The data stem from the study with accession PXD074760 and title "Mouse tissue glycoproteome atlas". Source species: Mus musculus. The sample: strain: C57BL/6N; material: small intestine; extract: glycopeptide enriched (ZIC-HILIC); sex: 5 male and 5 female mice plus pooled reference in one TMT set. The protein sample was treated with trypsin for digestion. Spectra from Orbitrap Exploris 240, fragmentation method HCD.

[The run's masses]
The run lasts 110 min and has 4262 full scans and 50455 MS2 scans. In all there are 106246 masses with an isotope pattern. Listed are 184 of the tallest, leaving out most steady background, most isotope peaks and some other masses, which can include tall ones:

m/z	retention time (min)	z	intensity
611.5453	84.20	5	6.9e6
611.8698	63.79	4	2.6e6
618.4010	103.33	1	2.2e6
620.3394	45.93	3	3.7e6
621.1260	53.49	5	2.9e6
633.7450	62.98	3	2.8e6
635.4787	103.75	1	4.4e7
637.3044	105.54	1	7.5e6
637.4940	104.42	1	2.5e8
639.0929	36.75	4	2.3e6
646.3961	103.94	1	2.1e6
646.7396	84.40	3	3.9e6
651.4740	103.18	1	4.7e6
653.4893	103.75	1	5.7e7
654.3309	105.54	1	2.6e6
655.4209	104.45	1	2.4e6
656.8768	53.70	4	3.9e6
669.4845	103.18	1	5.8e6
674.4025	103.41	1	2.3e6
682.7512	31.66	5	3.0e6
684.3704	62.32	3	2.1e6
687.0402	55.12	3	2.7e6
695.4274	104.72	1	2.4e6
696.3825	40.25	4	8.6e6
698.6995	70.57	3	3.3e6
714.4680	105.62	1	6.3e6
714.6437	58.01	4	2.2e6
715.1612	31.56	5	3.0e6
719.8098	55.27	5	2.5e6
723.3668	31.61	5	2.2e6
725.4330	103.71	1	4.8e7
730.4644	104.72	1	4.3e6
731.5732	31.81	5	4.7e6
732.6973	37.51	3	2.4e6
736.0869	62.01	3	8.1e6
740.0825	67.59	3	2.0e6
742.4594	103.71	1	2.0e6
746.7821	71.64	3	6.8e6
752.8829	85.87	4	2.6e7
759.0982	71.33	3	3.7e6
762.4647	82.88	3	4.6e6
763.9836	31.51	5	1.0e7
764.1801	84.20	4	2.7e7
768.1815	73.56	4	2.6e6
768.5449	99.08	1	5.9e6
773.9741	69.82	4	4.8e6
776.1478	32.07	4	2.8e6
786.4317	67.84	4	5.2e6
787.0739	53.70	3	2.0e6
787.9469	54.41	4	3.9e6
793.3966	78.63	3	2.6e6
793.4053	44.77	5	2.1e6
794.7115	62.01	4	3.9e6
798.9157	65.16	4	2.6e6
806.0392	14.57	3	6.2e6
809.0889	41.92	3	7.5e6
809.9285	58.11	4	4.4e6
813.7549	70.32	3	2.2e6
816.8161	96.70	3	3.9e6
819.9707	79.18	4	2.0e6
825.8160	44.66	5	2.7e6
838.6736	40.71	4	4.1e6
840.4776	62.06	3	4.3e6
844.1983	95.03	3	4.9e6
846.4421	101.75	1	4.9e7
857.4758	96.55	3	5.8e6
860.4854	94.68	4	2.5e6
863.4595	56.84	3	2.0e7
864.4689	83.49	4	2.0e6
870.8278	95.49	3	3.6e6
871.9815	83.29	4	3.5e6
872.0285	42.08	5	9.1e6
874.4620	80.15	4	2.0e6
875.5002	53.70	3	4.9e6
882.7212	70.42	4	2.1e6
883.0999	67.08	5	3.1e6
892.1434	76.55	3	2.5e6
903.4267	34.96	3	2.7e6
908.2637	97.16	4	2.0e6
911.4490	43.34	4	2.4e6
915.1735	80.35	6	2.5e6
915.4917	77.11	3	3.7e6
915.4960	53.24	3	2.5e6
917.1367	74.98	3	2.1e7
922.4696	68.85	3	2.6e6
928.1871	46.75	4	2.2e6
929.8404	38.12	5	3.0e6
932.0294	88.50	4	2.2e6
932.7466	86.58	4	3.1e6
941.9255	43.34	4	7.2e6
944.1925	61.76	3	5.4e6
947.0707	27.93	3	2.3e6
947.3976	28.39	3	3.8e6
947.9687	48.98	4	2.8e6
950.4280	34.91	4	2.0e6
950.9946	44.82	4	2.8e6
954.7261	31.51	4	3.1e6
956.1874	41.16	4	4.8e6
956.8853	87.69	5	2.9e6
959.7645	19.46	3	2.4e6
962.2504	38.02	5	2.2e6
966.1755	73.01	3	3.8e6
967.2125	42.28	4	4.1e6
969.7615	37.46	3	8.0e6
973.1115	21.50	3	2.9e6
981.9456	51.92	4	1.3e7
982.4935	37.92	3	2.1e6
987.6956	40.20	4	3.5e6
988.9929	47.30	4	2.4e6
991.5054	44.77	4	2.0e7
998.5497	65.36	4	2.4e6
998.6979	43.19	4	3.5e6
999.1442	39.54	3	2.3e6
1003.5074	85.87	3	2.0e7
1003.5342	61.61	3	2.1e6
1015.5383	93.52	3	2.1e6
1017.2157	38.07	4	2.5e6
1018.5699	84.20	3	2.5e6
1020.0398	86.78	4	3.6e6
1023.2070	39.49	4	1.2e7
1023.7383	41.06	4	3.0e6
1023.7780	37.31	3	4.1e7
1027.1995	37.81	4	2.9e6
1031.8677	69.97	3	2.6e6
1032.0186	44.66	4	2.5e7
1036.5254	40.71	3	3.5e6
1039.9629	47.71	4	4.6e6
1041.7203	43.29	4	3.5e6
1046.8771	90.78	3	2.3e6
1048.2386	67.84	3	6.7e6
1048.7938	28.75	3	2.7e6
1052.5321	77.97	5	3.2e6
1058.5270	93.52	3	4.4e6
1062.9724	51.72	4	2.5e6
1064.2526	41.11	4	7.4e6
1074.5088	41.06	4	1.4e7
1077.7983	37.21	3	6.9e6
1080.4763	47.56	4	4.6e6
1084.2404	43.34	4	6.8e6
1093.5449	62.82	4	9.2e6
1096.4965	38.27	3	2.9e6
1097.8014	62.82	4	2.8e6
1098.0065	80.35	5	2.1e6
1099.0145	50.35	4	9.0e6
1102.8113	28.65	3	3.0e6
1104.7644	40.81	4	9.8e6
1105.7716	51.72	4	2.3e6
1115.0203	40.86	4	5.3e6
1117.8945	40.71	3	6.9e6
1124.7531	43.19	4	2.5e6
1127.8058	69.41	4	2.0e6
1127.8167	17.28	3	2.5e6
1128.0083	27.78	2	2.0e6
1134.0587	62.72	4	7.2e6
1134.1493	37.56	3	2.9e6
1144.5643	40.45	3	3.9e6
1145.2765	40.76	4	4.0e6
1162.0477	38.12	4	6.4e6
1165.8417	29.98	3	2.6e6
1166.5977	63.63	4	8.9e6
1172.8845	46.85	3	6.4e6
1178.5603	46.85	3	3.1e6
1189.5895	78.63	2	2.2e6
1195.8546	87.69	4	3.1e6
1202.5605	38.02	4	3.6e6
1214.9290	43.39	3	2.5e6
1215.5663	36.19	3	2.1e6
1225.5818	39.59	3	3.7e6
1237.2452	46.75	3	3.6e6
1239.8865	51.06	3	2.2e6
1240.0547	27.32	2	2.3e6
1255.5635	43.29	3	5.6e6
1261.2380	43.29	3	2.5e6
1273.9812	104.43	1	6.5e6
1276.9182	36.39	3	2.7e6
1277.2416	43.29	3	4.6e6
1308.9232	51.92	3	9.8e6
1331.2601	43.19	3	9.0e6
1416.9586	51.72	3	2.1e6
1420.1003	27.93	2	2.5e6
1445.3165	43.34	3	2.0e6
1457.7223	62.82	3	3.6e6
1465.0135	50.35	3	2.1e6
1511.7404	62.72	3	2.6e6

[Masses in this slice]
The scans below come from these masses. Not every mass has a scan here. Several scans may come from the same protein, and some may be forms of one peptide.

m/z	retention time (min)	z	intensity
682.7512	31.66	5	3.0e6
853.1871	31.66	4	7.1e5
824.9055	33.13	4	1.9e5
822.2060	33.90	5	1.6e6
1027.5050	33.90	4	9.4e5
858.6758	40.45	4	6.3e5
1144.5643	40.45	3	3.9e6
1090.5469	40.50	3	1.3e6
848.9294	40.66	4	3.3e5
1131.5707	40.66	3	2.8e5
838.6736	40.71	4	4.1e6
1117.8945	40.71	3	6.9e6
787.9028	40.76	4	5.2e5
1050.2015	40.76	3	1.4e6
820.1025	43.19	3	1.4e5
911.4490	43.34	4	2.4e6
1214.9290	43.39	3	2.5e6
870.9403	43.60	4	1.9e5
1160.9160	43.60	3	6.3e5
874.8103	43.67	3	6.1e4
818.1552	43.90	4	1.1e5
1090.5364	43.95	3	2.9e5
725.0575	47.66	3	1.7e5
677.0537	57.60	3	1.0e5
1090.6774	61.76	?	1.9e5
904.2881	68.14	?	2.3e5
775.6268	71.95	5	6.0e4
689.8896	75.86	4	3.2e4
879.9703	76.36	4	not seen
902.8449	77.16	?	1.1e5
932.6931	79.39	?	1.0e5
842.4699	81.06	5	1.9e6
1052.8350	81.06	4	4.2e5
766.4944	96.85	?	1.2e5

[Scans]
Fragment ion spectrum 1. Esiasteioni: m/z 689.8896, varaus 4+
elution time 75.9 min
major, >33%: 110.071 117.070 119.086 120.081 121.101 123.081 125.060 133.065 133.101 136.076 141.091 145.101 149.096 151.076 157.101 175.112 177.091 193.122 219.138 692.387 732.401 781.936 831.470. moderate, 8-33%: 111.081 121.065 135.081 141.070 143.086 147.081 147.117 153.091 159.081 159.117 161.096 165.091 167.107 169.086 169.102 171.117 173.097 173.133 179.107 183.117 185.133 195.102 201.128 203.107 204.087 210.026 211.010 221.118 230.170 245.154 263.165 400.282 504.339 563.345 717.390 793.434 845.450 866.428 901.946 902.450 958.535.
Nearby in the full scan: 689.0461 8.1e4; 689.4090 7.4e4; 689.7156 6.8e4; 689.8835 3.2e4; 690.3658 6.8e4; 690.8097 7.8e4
Interpretation: (tmt)-TELVERTEYLVVHLQGSLVEGR
Confidence: fairly confident, 90%
Annotated peaks:
110.07	Imm-H
136.08	Imm-Y
230.17	tag ion
717.39	y7+
732.40	b10++
781.94	b11++
831.47	b12++
845.45	y8+
958.54	y9+

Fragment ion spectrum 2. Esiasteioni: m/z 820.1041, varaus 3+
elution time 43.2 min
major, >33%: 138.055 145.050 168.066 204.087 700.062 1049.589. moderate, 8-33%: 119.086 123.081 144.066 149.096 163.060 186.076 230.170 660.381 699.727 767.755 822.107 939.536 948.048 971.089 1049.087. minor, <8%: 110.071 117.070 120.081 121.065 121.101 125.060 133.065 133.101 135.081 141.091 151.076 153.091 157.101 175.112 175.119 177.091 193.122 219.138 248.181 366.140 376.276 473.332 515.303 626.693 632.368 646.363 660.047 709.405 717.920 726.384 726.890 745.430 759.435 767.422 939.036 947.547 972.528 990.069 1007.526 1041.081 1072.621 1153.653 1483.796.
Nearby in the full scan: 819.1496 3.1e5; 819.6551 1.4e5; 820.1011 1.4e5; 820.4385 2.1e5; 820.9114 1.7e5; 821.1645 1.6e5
Interpretation: (tmt)-ESSLVFDSQSSSISNK(tmt)ER
Confidence: tentative, 60%
Annotated peaks:
120.08	Imm-F
175.12	y1+
230.17	tag ion
646.36	b4+
726.38	y11++
726.89	y11++ M+1
745.43	b5+
1007.53	b7+

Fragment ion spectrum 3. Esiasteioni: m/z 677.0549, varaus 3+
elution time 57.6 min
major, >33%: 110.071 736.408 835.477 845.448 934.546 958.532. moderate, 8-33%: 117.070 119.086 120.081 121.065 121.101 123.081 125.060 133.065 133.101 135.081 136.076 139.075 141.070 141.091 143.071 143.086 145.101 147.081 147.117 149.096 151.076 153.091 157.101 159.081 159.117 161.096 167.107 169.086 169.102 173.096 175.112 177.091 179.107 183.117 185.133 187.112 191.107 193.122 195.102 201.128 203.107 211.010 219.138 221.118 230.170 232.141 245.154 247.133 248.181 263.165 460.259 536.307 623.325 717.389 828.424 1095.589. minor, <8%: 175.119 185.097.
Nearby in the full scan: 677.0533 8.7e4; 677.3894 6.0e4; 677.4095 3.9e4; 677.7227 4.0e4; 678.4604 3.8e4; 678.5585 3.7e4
Compared with scan 1, this peptide measures about 727.39 Da lighter. Shared peaks include scan 1's y7+, y8+ and y9+.
Interpretation: (tmt)-TEYLVVHLQGSLVEGR
Confidence: confident, 99%
Annotated peaks:
110.07	Imm-H
136.08	Imm-Y
175.12	y1+
230.17	tag ion
232.14	y2+
460.26	b2+
536.31	b7++
623.33	b3+
717.39	y7+
736.41	b4+
828.42	y8-NH3+
835.48	b5+
845.45	y8+
934.55	b6+
958.53	y9+
1095.59	y10+

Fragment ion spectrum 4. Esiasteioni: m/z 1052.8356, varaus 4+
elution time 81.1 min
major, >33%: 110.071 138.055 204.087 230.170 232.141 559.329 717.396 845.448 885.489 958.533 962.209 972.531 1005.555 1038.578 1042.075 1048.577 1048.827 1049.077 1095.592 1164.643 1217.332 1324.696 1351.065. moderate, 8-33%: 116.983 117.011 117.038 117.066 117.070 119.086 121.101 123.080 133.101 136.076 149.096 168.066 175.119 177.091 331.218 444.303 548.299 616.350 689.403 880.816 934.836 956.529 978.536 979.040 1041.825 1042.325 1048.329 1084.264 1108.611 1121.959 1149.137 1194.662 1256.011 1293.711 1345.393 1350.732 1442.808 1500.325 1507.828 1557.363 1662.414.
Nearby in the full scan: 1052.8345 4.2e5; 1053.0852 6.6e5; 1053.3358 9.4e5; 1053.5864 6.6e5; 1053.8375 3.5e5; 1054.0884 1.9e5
Against scan 1, the neutral mass is about 1451.78 Da heavier. Shared peaks include that scan's y8+ and y9+. Shifted by that mass, divided by the ion's charge: scan 1's b11++ to 1507.83 (b23++ here), b12++ to 1557.36 (b24++ here).
Interpretation: (tmt)-TLDGTPAPNIDK(tmt)TELVERTEYLVVHLQGSLVEGR
Confidence: confident, 99%
Annotated peaks:
110.07	Imm-H
136.08	Imm-Y
175.12	y1+
230.17	tag ion
232.14	y2+
331.22	b1+
444.30	b2+
548.30	y10++
559.33	b3+
616.35	b4+
689.40	a5+
717.40	b5+
845.45	y8+
885.49	b7+
934.84	b21+++
956.53	b14++
958.53	y9+
962.21	y23+++
972.53	b22+++
978.54	y17++
979.04	y17++ M+1
1005.56	b23+++
1038.58	b24+++
1048.33	p-H2O++++
1048.58	p-NH3++++
1048.83	p-NH3++++ M+1
1049.08	p-NH3++++ M+2
1084.26	b25+++
1095.59	y10+
1108.61	y27+++
1121.96	b26+++
1149.14	y20++
1164.64	b27+++
1194.66	y11+
1217.33	y31+++
1324.70	b11+
1345.39	b33+++
1442.81	y23++
1500.33	y24++
1507.83	b23++
1557.36	b24++
1662.41	y27++

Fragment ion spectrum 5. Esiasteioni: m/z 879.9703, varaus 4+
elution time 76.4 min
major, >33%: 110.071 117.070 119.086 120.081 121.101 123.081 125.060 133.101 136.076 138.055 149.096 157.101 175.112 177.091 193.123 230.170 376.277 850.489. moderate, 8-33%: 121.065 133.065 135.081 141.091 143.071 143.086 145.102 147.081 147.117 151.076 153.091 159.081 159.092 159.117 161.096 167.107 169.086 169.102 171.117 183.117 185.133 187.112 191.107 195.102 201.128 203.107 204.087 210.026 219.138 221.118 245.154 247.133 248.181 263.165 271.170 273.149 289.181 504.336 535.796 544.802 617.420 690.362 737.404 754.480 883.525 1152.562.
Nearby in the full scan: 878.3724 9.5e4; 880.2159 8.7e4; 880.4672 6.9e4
Interpretation: (tmt)-GLSSYLHTYQYSNTVYLDLWEHLQK(tmt)
Confidence: fairly confident, 90%
Annotated peaks:
110.07	Imm-H
136.08	Imm-Y
159.09	Imm-W
230.17	tag ion
376.28	y1+
504.34	y2+
535.80	b8-H2O++
544.80	b8++
617.42	y3+
690.36	b10++
737.40	b5+
754.48	y4+
850.49	b6+
883.53	y5+

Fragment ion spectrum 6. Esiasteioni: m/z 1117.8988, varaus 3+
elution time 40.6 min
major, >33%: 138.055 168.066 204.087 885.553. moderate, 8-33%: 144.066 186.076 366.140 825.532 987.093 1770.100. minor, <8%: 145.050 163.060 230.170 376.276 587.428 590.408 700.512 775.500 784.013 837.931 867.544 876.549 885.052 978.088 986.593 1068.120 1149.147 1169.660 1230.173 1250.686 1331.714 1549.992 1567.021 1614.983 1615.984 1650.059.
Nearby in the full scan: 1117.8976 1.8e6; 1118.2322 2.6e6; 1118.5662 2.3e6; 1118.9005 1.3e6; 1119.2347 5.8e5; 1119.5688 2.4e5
Interpretation: (tmt)-K(tmt)LNYTLK(tmt) plus an N-glycan near 1785 Da; its composition is open
Confidence: fairly confident, 90%
Annotated peaks:
138.06	HexNAc fragment oxonium
144.07	HexNAc fragment oxonium
168.07	HexNAc-2H2O oxonium
186.08	HexNAc-H2O oxonium
204.09	HexNAc oxonium
230.17	tag ion
366.14	HexHexNAc oxonium
376.28	y1+
587.43	b1+
590.41	y3+
700.51	b2+
784.01	Y0++
885.55	Y1++
987.09	Y2++
1068.12	Y3++
1149.15	Y4++
1230.17	Y5++
1567.02	Y0+
1770.10	Y1+

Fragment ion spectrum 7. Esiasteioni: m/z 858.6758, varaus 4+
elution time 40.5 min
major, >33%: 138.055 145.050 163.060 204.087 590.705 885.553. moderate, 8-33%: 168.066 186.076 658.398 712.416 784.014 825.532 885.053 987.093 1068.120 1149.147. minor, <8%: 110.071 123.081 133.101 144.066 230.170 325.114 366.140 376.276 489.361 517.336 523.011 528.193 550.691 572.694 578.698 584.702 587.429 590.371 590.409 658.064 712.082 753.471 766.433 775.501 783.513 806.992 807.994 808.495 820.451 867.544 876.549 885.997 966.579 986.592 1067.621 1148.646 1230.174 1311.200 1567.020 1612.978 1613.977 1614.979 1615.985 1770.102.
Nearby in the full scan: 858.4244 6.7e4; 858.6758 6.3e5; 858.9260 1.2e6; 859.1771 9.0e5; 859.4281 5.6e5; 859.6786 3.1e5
Interpretation: (tmt)-K(tmt)LNYTLK(tmt) carrying about 1865 Da of N-glycan of unsettled composition
Confidence: fairly confident, 90%
Annotated peaks:
138.06	HexNAc fragment oxonium
144.07	HexNAc fragment oxonium
168.07	HexNAc-2H2O oxonium
186.08	HexNAc-H2O oxonium
204.09	HexNAc oxonium
230.17	tag ion
366.14	HexHexNAc oxonium
376.28	y1+
489.36	y2+
523.01	Y0+++
528.19	Hex2HexNAc oxonium
587.43	b1+
590.41	y3+
590.71	Y1+++
658.40	Y2+++
712.42	Y3+++
753.47	y4+
766.43	Y4+++
784.01	Y0++
820.45	Y5+++
885.55	Y1++
987.09	Y2++
1068.12	Y3++
1149.15	Y4++
1230.17	Y5++
1567.02	Y0+
1770.10	Y1+

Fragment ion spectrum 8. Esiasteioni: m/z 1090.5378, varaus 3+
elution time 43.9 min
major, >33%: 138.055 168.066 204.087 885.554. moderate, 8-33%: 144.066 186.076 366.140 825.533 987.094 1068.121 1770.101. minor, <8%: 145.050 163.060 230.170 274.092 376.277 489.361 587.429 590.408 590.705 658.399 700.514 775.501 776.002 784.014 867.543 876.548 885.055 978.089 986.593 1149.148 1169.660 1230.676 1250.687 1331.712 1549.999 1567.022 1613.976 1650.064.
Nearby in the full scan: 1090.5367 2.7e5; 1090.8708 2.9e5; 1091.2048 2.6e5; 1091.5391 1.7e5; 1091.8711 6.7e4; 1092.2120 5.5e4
Interpretation: (tmt)-K(tmt)LN(HexNAc2Hex8)YTLK(tmt)
Confidence: fairly confident, 90%
Annotated peaks:
138.06	HexNAc fragment oxonium
144.07	HexNAc fragment oxonium
168.07	HexNAc-2H2O oxonium
186.08	HexNAc-H2O oxonium
204.09	HexNAc oxonium
230.17	tag ion
366.14	HexHexNAc oxonium
376.28	y1+
489.36	y2+
587.43	b1+
590.41	y3+
590.71	Y1+++
658.40	Y2+++
700.51	b2+
784.01	Y0++
885.55	Y1++
987.09	Y2++
1068.12	Y3++
1149.15	Y4++
1567.02	Y0+
1770.10	Y1+

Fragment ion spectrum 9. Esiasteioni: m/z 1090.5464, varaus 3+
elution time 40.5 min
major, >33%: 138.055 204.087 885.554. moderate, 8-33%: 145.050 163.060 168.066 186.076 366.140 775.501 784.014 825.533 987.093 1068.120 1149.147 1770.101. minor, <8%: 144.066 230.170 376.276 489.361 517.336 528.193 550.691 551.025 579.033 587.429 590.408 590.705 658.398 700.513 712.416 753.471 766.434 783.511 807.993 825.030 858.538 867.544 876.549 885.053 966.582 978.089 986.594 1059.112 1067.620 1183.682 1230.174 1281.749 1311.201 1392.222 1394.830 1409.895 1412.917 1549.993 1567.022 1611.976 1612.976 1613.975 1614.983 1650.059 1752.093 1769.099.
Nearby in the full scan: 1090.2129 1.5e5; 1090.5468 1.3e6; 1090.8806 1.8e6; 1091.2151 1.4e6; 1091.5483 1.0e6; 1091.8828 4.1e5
Interpretation: (tmt)-K(tmt)LNYTLK(tmt) plus an N-glycan near 1703 Da; its composition is open
Confidence: fairly confident, 90%
Annotated peaks:
138.06	HexNAc fragment oxonium
144.07	HexNAc fragment oxonium
168.07	HexNAc-2H2O oxonium
186.08	HexNAc-H2O oxonium
204.09	HexNAc oxonium
230.17	tag ion
366.14	HexHexNAc oxonium
376.28	y1+
489.36	y2+
528.19	Hex2HexNAc oxonium
587.43	b1+
590.41	y3+
590.71	Y1+++
658.40	Y2+++
700.51	b2+
712.42	Y3+++
753.47	y4+
766.43	Y4+++
784.01	Y0++
885.55	Y1++
987.09	Y2++
1068.12	Y3++
1149.15	Y4++
1230.17	Y5++
1567.02	Y0+
1770.10	Y1+

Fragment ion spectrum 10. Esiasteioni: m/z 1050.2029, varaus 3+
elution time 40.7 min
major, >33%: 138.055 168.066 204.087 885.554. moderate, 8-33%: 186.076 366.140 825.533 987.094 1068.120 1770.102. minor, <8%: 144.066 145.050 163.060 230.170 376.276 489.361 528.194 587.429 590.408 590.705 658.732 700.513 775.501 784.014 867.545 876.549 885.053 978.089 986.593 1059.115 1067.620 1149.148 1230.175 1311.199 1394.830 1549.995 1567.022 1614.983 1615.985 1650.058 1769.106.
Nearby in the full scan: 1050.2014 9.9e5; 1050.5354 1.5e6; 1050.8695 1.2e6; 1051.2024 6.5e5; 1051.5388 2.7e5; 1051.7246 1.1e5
Interpretation: (tmt)-K(tmt)LN(HexNAc3Hex6)YTLK(tmt)
Confidence: fairly confident, 90%
Annotated peaks:
138.06	HexNAc fragment oxonium
144.07	HexNAc fragment oxonium
168.07	HexNAc-2H2O oxonium
186.08	HexNAc-H2O oxonium
204.09	HexNAc oxonium
230.17	tag ion
366.14	HexHexNAc oxonium
376.28	y1+
489.36	y2+
528.19	Hex2HexNAc oxonium
587.43	b1+
590.41	y3+
590.71	Y1+++
700.51	b2+
784.01	Y0++
885.55	Y1++
987.09	Y2++
1068.12	Y3++
1149.15	Y4++
1230.18	Y5++
1567.02	Y0+
1770.10	Y1+

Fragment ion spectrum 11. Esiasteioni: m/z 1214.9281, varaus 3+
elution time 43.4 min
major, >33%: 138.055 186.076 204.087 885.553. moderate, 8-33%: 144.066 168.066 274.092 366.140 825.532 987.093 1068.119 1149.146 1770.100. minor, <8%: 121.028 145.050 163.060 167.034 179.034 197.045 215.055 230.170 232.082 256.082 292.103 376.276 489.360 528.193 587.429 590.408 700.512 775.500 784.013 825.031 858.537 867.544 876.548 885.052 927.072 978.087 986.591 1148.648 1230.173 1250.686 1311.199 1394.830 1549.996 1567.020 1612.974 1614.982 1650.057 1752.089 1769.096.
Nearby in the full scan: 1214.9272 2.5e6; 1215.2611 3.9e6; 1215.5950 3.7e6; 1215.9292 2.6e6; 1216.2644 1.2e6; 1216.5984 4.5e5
Interpretation: (tmt)-K(tmt)LN(HexNAc4Hex6NeuAc1)YTLK(tmt)
Confidence: fairly confident, 90%
Annotated peaks:
138.06	HexNAc fragment oxonium
144.07	HexNAc fragment oxonium
168.07	HexNAc-2H2O oxonium
186.08	HexNAc-H2O oxonium
204.09	HexNAc oxonium
230.17	tag ion
274.09	NeuAc-H2O oxonium
292.10	NeuAc oxonium
366.14	HexHexNAc oxonium
376.28	y1+
489.36	y2+
528.19	Hex2HexNAc oxonium
587.43	b1+
590.41	y3+
700.51	b2+
784.01	Y0++
885.55	Y1++
987.09	Y2++
1068.12	Y3++
1149.15	Y4++
1230.17	Y5++
1567.02	Y0+
1770.10	Y1+

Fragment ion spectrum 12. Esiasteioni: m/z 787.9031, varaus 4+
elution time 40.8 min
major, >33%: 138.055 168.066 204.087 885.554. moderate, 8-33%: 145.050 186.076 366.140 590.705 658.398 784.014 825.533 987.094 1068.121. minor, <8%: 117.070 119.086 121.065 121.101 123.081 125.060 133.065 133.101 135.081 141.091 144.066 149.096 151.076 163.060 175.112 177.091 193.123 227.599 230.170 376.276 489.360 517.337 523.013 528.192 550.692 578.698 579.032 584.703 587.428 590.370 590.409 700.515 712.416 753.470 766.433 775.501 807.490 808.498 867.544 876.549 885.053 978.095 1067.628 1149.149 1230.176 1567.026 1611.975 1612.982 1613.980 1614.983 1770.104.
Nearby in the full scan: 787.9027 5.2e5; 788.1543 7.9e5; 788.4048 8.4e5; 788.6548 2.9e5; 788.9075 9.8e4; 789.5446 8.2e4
Interpretation: (tmt)-K(tmt)LN(HexNAc3Hex6)YTLK(tmt)
Confidence: fairly confident, 90%
Annotated peaks:
138.06	HexNAc fragment oxonium
144.07	HexNAc fragment oxonium
168.07	HexNAc-2H2O oxonium
186.08	HexNAc-H2O oxonium
204.09	HexNAc oxonium
230.17	tag ion
366.14	HexHexNAc oxonium
376.28	y1+
489.36	y2+
523.01	Y0+++
528.19	Hex2HexNAc oxonium
587.43	b1+
590.41	y3+
590.71	Y1+++
658.40	Y2+++
700.52	b2+
712.42	Y3+++
753.47	y4+
766.43	Y4+++
784.01	Y0++
885.55	Y1++
987.09	Y2++
1068.12	Y3++
1149.15	Y4++
1230.18	Y5++
1567.03	Y0+
1770.10	Y1+

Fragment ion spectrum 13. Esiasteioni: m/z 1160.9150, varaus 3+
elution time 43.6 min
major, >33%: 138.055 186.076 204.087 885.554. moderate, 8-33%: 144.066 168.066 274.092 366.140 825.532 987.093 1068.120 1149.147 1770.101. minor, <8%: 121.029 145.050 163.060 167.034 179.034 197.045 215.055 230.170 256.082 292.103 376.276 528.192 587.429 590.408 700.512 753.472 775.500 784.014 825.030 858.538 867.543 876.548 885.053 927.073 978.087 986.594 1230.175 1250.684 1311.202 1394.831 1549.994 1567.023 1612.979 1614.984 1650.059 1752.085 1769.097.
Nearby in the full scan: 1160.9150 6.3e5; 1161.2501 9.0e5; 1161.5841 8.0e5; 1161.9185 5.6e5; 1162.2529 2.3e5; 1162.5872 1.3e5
Interpretation: (tmt)-K(tmt)LNYTLK(tmt) carrying about 1914 Da of N-glycan of unsettled composition
Confidence: fairly confident, 90%
Annotated peaks:
138.06	HexNAc fragment oxonium
144.07	HexNAc fragment oxonium
168.07	HexNAc-2H2O oxonium
186.08	HexNAc-H2O oxonium
204.09	HexNAc oxonium
230.17	tag ion
274.09	NeuAc-H2O oxonium
292.10	NeuAc oxonium
366.14	HexHexNAc oxonium
376.28	y1+
528.19	Hex2HexNAc oxonium
587.43	b1+
590.41	y3+
700.51	b2+
753.47	y4+
784.01	Y0++
885.55	Y1++
987.09	Y2++
1068.12	Y3++
1149.15	Y4++
1230.18	Y5++
1567.02	Y0+
1770.10	Y1+

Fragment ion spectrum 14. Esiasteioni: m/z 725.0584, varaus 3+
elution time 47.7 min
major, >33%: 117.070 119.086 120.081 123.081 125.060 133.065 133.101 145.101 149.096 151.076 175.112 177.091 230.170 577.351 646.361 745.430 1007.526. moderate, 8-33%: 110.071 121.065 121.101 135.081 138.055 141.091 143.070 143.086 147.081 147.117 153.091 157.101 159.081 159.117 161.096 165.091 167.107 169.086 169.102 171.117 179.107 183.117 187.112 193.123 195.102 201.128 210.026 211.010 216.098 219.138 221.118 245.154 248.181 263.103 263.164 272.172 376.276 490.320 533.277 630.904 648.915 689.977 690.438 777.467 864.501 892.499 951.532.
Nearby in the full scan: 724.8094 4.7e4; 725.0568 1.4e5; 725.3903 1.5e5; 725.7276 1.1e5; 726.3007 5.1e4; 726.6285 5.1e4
Interpretation: (tmt)-ESSLVFDSQSSSISNK(tmt)
Confidence: confident, 99%
Annotated peaks:
120.08	Imm-F
230.17	tag ion
376.28	y1+
490.32	y2+
533.28	b3+
577.35	y3+
646.36	b4+
690.44	y4+
745.43	b5+
777.47	y5+
864.50	y6+
892.50	b6+
951.53	y7+
1007.53	b7+

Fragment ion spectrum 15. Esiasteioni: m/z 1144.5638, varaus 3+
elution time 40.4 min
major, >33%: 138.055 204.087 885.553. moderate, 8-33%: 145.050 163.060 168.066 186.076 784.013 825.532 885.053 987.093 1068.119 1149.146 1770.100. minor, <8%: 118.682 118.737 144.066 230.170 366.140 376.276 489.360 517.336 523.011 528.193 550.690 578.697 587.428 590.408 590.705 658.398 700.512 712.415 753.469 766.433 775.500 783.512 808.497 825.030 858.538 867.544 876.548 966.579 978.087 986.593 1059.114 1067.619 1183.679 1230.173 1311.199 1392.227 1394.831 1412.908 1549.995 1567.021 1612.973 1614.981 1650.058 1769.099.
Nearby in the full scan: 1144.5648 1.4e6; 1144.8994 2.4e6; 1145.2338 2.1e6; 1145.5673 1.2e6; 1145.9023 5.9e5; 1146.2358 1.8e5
Interpretation: (tmt)-K(tmt)LNYTLK(tmt) with an N-glycan of about 1865 Da, composition not settled
Confidence: fairly confident, 90%
Annotated peaks:
138.06	HexNAc fragment oxonium
144.07	HexNAc fragment oxonium
168.07	HexNAc-2H2O oxonium
186.08	HexNAc-H2O oxonium
204.09	HexNAc oxonium
230.17	tag ion
366.14	HexHexNAc oxonium
376.28	y1+
489.36	y2+
523.01	Y0+++
528.19	Hex2HexNAc oxonium
587.43	b1+
590.41	y3+
590.71	Y1+++
658.40	Y2+++
700.51	b2+
712.42	Y3+++
753.47	y4+
766.43	Y4+++
784.01	Y0++
885.55	Y1++
987.09	Y2++
1068.12	Y3++
1149.15	Y4++
1230.17	Y5++
1567.02	Y0+
1770.10	Y1+

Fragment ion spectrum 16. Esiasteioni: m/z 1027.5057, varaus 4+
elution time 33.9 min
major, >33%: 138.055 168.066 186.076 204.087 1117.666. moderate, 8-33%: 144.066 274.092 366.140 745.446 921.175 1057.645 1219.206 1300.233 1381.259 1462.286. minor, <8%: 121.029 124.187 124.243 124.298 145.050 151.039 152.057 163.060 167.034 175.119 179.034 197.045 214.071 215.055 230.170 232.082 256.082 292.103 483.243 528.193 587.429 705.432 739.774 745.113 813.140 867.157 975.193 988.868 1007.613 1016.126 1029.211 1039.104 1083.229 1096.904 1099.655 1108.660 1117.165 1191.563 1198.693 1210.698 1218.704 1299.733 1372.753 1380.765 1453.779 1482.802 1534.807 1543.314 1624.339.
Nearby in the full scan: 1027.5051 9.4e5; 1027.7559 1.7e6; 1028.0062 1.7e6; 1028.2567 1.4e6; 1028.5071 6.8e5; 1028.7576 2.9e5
Interpretation: (tmt)-K(tmt)LN(HexNAc4Hex6NeuAc1)YTLK(tmt)GNHR
Confidence: fairly confident, 90%
Annotated peaks:
138.06	HexNAc fragment oxonium
144.07	HexNAc fragment oxonium
168.07	HexNAc-2H2O oxonium
175.12	y1+
186.08	HexNAc-H2O oxonium
204.09	HexNAc oxonium
230.17	tag ion
274.09	NeuAc-H2O oxonium
292.10	NeuAc oxonium
366.14	HexHexNAc oxonium
483.24	y4+
528.19	Hex2HexNAc oxonium
587.43	b1+
745.45	Y1+++
813.14	Y2+++
867.16	Y3+++
921.18	Y4+++
975.19	Y5+++
1016.13	Y0++
1117.67	Y1++
1219.21	Y2++
1300.23	Y3++
1381.26	Y4++
1462.29	Y5++

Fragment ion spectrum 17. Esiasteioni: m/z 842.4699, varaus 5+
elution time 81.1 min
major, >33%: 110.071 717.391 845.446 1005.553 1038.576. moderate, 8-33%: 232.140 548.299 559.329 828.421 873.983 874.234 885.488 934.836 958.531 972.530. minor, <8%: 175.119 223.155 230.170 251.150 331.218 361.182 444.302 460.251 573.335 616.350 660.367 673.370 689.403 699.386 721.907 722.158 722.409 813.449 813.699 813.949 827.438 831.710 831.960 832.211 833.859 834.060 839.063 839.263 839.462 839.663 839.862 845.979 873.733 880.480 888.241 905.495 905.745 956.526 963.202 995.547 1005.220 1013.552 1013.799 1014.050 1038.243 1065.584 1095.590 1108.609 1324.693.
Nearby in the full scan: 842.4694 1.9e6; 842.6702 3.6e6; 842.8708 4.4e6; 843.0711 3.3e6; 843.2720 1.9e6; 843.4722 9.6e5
Same neutral mass as scan 4, at another charge and at about the same time. Shared peaks include scan 4's b24+++, y1+, y2+, y8+, y9+, y10+, y10++ and y27+++.
Interpretation: (tmt)-TLDGTPAPNIDK(tmt)TELVERTEYLVVHLQGSLVEGR
Confidence: fairly confident, 95%
Annotated peaks:
110.07	Imm-H
175.12	y1+
223.16	internal-HL-CO
230.17	tag ion
232.14	y2+
251.15	internal-HL
331.22	b1+
361.18	y3+
444.30	b2+
460.25	y4+
548.30	y10++
559.33	b3+
573.34	y5+
616.35	b4+
660.37	y6+
689.40	a5+
699.39	b5-H2O+
717.39	b5+
827.44	y8-H2O+
828.42	y8-NH3+
839.06	p-NH3^5
839.26	p-NH3^5 M+1
839.46	p-NH3^5 M+2
839.66	p-NH3^5 M+3
845.45	y8+
880.48	b20+++
885.49	b7+
934.84	b21+++
956.53	b14++
958.53	y9+
972.53	b22+++
1005.55	b23+++
1038.24	y25+++
1038.58	b24+++
1095.59	y10+
1108.61	y27+++
1324.69	b11+

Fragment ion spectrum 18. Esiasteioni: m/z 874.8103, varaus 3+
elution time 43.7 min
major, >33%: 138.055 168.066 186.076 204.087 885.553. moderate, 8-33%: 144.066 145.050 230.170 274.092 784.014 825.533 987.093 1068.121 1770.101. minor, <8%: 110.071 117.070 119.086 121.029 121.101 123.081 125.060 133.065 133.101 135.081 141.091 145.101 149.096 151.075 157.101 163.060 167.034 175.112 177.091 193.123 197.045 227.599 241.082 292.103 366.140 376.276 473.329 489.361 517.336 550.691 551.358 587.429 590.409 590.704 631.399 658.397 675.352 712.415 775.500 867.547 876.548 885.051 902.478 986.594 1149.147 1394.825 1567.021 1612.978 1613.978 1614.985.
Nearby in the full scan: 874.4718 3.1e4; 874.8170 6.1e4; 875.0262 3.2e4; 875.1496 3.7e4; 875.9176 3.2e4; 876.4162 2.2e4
Interpretation: (tmt)-K(tmt)LNYTLK(tmt) plus an N-glycan near 1054 Da; its composition is open, taking the precursor as the M+1 isotope peak
Confidence: fairly confident, 90%
Annotated peaks:
138.06	HexNAc fragment oxonium
144.07	HexNAc fragment oxonium
168.07	HexNAc-2H2O oxonium
186.08	HexNAc-H2O oxonium
204.09	HexNAc oxonium
230.17	tag ion
366.14	HexHexNAc oxonium
376.28	y1+
489.36	y2+
587.43	b1+
590.41	y3+
590.70	Y1+++
658.40	Y2+++
712.42	Y3+++
784.01	Y0++
885.55	Y1++
987.09	Y2++
1068.12	Y3++
1149.15	Y4++
1567.02	Y0+
1770.10	Y1+

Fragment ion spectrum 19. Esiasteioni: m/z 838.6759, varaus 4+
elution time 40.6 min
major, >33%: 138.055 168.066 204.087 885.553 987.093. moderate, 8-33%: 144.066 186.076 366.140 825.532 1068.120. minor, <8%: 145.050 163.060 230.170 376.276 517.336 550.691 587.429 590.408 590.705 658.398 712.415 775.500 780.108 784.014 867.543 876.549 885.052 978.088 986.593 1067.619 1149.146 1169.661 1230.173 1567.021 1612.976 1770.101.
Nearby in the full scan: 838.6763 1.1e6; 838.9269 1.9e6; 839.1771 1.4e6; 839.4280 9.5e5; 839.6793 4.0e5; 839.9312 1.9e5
Interpretation: (tmt)-K(tmt)LNYTLK(tmt), glycosylated (about 1785 Da of glycan, composition uncertain)
Confidence: fairly confident, 90%
Annotated peaks:
138.06	HexNAc fragment oxonium
144.07	HexNAc fragment oxonium
168.07	HexNAc-2H2O oxonium
186.08	HexNAc-H2O oxonium
204.09	HexNAc oxonium
230.17	tag ion
366.14	HexHexNAc oxonium
376.28	y1+
587.43	b1+
590.41	y3+
590.71	Y1+++
658.40	Y2+++
712.42	Y3+++
784.01	Y0++
885.55	Y1++
987.09	Y2++
1068.12	Y3++
1149.15	Y4++
1230.17	Y5++
1567.02	Y0+
1770.10	Y1+

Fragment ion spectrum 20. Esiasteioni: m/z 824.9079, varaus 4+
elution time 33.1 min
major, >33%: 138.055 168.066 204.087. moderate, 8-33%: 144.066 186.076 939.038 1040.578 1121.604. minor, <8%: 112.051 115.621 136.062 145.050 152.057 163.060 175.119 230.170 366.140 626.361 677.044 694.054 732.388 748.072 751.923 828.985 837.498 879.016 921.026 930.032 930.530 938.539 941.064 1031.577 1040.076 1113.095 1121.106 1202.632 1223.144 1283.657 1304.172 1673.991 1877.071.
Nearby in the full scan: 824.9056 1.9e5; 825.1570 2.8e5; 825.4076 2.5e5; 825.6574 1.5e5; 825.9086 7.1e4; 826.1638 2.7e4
Interpretation: unidentified

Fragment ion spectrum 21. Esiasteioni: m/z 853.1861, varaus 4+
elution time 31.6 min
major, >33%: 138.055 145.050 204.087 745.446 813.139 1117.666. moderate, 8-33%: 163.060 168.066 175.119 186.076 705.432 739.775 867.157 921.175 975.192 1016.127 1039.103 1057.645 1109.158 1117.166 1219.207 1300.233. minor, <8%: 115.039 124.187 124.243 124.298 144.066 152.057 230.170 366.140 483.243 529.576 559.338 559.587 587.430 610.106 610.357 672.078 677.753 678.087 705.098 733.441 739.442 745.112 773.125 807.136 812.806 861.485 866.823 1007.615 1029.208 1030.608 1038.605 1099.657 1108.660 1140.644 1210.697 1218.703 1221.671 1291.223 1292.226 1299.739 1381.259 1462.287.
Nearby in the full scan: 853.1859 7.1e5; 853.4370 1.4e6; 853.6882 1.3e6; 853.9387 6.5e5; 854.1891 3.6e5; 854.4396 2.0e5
Interpretation: (tmt)-K(tmt)LN(HexNAc2Hex6)YTLK(tmt)GNHR
Confidence: fairly confident, 90%
Annotated peaks:
138.06	HexNAc fragment oxonium
144.07	HexNAc fragment oxonium
168.07	HexNAc-2H2O oxonium
175.12	y1+
186.08	HexNAc-H2O oxonium
204.09	HexNAc oxonium
230.17	tag ion
366.14	HexHexNAc oxonium
483.24	y4+
559.34	Y1++++
559.59	Y1++++ M+1
587.43	b1+
610.11	Y2++++
610.36	Y2++++ M+1
677.75	Y0+++
678.09	Y0+++ M+1
745.45	Y1+++
813.14	Y2+++
867.16	Y3+++
921.18	Y4+++
975.19	Y5+++
1016.13	Y0++
1117.67	Y1++
1219.21	Y2++
1300.23	Y3++
1381.26	Y4++
1462.29	Y5++

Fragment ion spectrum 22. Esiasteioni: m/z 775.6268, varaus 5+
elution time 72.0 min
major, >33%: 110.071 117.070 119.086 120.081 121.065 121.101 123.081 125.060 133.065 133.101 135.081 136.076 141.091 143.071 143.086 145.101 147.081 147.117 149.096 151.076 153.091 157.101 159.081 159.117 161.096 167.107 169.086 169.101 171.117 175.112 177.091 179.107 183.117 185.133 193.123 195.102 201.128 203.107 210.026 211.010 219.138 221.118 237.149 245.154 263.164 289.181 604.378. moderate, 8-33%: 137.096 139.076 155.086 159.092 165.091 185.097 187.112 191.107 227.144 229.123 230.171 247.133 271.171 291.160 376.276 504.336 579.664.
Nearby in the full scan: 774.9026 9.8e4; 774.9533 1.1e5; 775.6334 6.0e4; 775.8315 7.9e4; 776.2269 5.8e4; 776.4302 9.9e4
Interpretation: (tmt)-K(tmt)GLSSYLHTYQYSNTVYLDLWEHLQK(tmt)
Confidence: tentative, 60%
Annotated peaks:
110.07	Imm-H
136.08	Imm-Y
159.09	Imm-W
230.17	tag ion
376.28	y1+
504.34	y2+
579.66	b11+++
604.38	b7++

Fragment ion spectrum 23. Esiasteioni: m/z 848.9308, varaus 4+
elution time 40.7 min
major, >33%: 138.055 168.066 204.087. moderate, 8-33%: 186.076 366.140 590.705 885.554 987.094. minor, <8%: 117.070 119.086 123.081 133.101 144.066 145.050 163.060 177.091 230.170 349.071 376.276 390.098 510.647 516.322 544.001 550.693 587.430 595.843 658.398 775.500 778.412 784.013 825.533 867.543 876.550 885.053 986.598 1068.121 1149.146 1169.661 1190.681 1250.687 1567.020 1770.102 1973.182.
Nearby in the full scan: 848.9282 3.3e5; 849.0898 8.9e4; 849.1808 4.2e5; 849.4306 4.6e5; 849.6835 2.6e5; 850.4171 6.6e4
Interpretation: (tmt)-K(tmt)LN(HexNAc5Hex5)YTLK(tmt)
Confidence: fairly confident, 90%
Annotated peaks:
138.06	HexNAc fragment oxonium
144.07	HexNAc fragment oxonium
168.07	HexNAc-2H2O oxonium
186.08	HexNAc-H2O oxonium
204.09	HexNAc oxonium
230.17	tag ion
366.14	HexHexNAc oxonium
376.28	y1+
587.43	b1+
590.71	Y1+++
658.40	Y2+++
784.01	Y0++
885.55	Y1++
987.09	Y2++
1068.12	Y3++
1149.15	Y4++
1567.02	Y0+
1770.10	Y1+
1973.18	Y2+

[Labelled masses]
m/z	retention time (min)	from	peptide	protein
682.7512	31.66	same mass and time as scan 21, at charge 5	(tmt)-K(tmt)LN(HexNAc2Hex6)YTLK(tmt)GNHR	Anpep
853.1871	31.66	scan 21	(tmt)-K(tmt)LN(HexNAc2Hex6)YTLK(tmt)GNHR	Anpep
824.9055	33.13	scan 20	unknown	-
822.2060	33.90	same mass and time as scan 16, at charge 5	(tmt)-K(tmt)LN(HexNAc4Hex6NeuAc1)YTLK(tmt)GNHR	Anpep
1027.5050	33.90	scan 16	(tmt)-K(tmt)LN(HexNAc4Hex6NeuAc1)YTLK(tmt)GNHR	Anpep
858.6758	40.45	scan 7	(tmt)-K(tmt)LNYTLK(tmt) with an N-glycan of about 1865 Da, composition not settled	Anpep
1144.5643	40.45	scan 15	(tmt)-K(tmt)LNYTLK(tmt) with an N-glycan of about 1865 Da, composition not settled	Anpep
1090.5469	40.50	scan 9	(tmt)-K(tmt)LNYTLK(tmt) with an N-glycan of about 1703 Da, composition not settled	Anpep
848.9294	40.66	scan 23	(tmt)-K(tmt)LN(HexNAc5Hex5)YTLK(tmt)	Anpep
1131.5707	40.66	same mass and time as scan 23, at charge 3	(tmt)-K(tmt)LN(HexNAc5Hex5)YTLK(tmt)	Anpep
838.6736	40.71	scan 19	(tmt)-K(tmt)LNYTLK(tmt) carrying about 1785 Da of N-glycan of unsettled composition	Anpep
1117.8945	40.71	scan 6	(tmt)-K(tmt)LNYTLK(tmt), glycosylated (about 1785 Da of glycan, composition uncertain)	Anpep
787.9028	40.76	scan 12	(tmt)-K(tmt)LN(HexNAc3Hex6)YTLK(tmt)	Anpep
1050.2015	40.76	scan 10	(tmt)-K(tmt)LN(HexNAc3Hex6)YTLK(tmt)	Anpep
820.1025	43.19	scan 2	(tmt)-ESSLVFDSQSSSISNK(tmt)ER (uncertain)	Anpep, if the peptide is right
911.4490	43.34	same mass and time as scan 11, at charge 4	(tmt)-K(tmt)LN(HexNAc4Hex6NeuAc1)YTLK(tmt)	Anpep
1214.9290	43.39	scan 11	(tmt)-K(tmt)LN(HexNAc4Hex6NeuAc1)YTLK(tmt)	Anpep
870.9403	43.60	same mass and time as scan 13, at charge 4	(tmt)-K(tmt)LNYTLK(tmt) plus an N-glycan near 1914 Da; its composition is open	Anpep
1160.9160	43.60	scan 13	(tmt)-K(tmt)LNYTLK(tmt) carrying about 1914 Da of N-glycan of unsettled composition	Anpep
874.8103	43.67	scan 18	(tmt)-K(tmt)LNYTLK(tmt) with an N-glycan of about 1054 Da, composition not settled, taking the precursor as the M+1 isotope peak	Anpep
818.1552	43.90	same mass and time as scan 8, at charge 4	(tmt)-K(tmt)LN(HexNAc2Hex8)YTLK(tmt)	Anpep
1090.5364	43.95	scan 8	(tmt)-K(tmt)LN(HexNAc2Hex8)YTLK(tmt)	Anpep
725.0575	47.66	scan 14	(tmt)-ESSLVFDSQSSSISNK(tmt)	Anpep
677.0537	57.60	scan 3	(tmt)-TEYLVVHLQGSLVEGR	Anpep
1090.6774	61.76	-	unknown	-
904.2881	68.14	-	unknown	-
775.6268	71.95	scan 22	(tmt)-K(tmt)GLSSYLHTYQYSNTVYLDLWEHLQK(tmt) (uncertain)	Anpep, if the peptide is right
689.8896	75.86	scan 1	(tmt)-TELVERTEYLVVHLQGSLVEGR	Anpep
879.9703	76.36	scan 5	(tmt)-GLSSYLHTYQYSNTVYLDLWEHLQK(tmt)	Anpep
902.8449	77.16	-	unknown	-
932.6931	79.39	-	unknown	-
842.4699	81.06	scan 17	(tmt)-TLDGTPAPNIDK(tmt)TELVERTEYLVVHLQGSLVEGR	Anpep
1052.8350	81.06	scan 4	(tmt)-TLDGTPAPNIDK(tmt)TELVERTEYLVVHLQGSLVEGR	Anpep
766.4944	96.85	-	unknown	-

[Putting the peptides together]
- Scans 1, 3, 4, 5, 6, 7, 8, 9, 10, 11, 12, 13, 14, 15, 16, 17, 18, 19, 21 and 23: 7 peptides of Aminopeptidase N (Anpep, P97449). These scans cover residues 126-136, 141-174, 363-378 and 498-522 of its 966 residues. Scans 2 and 22 may belong here too.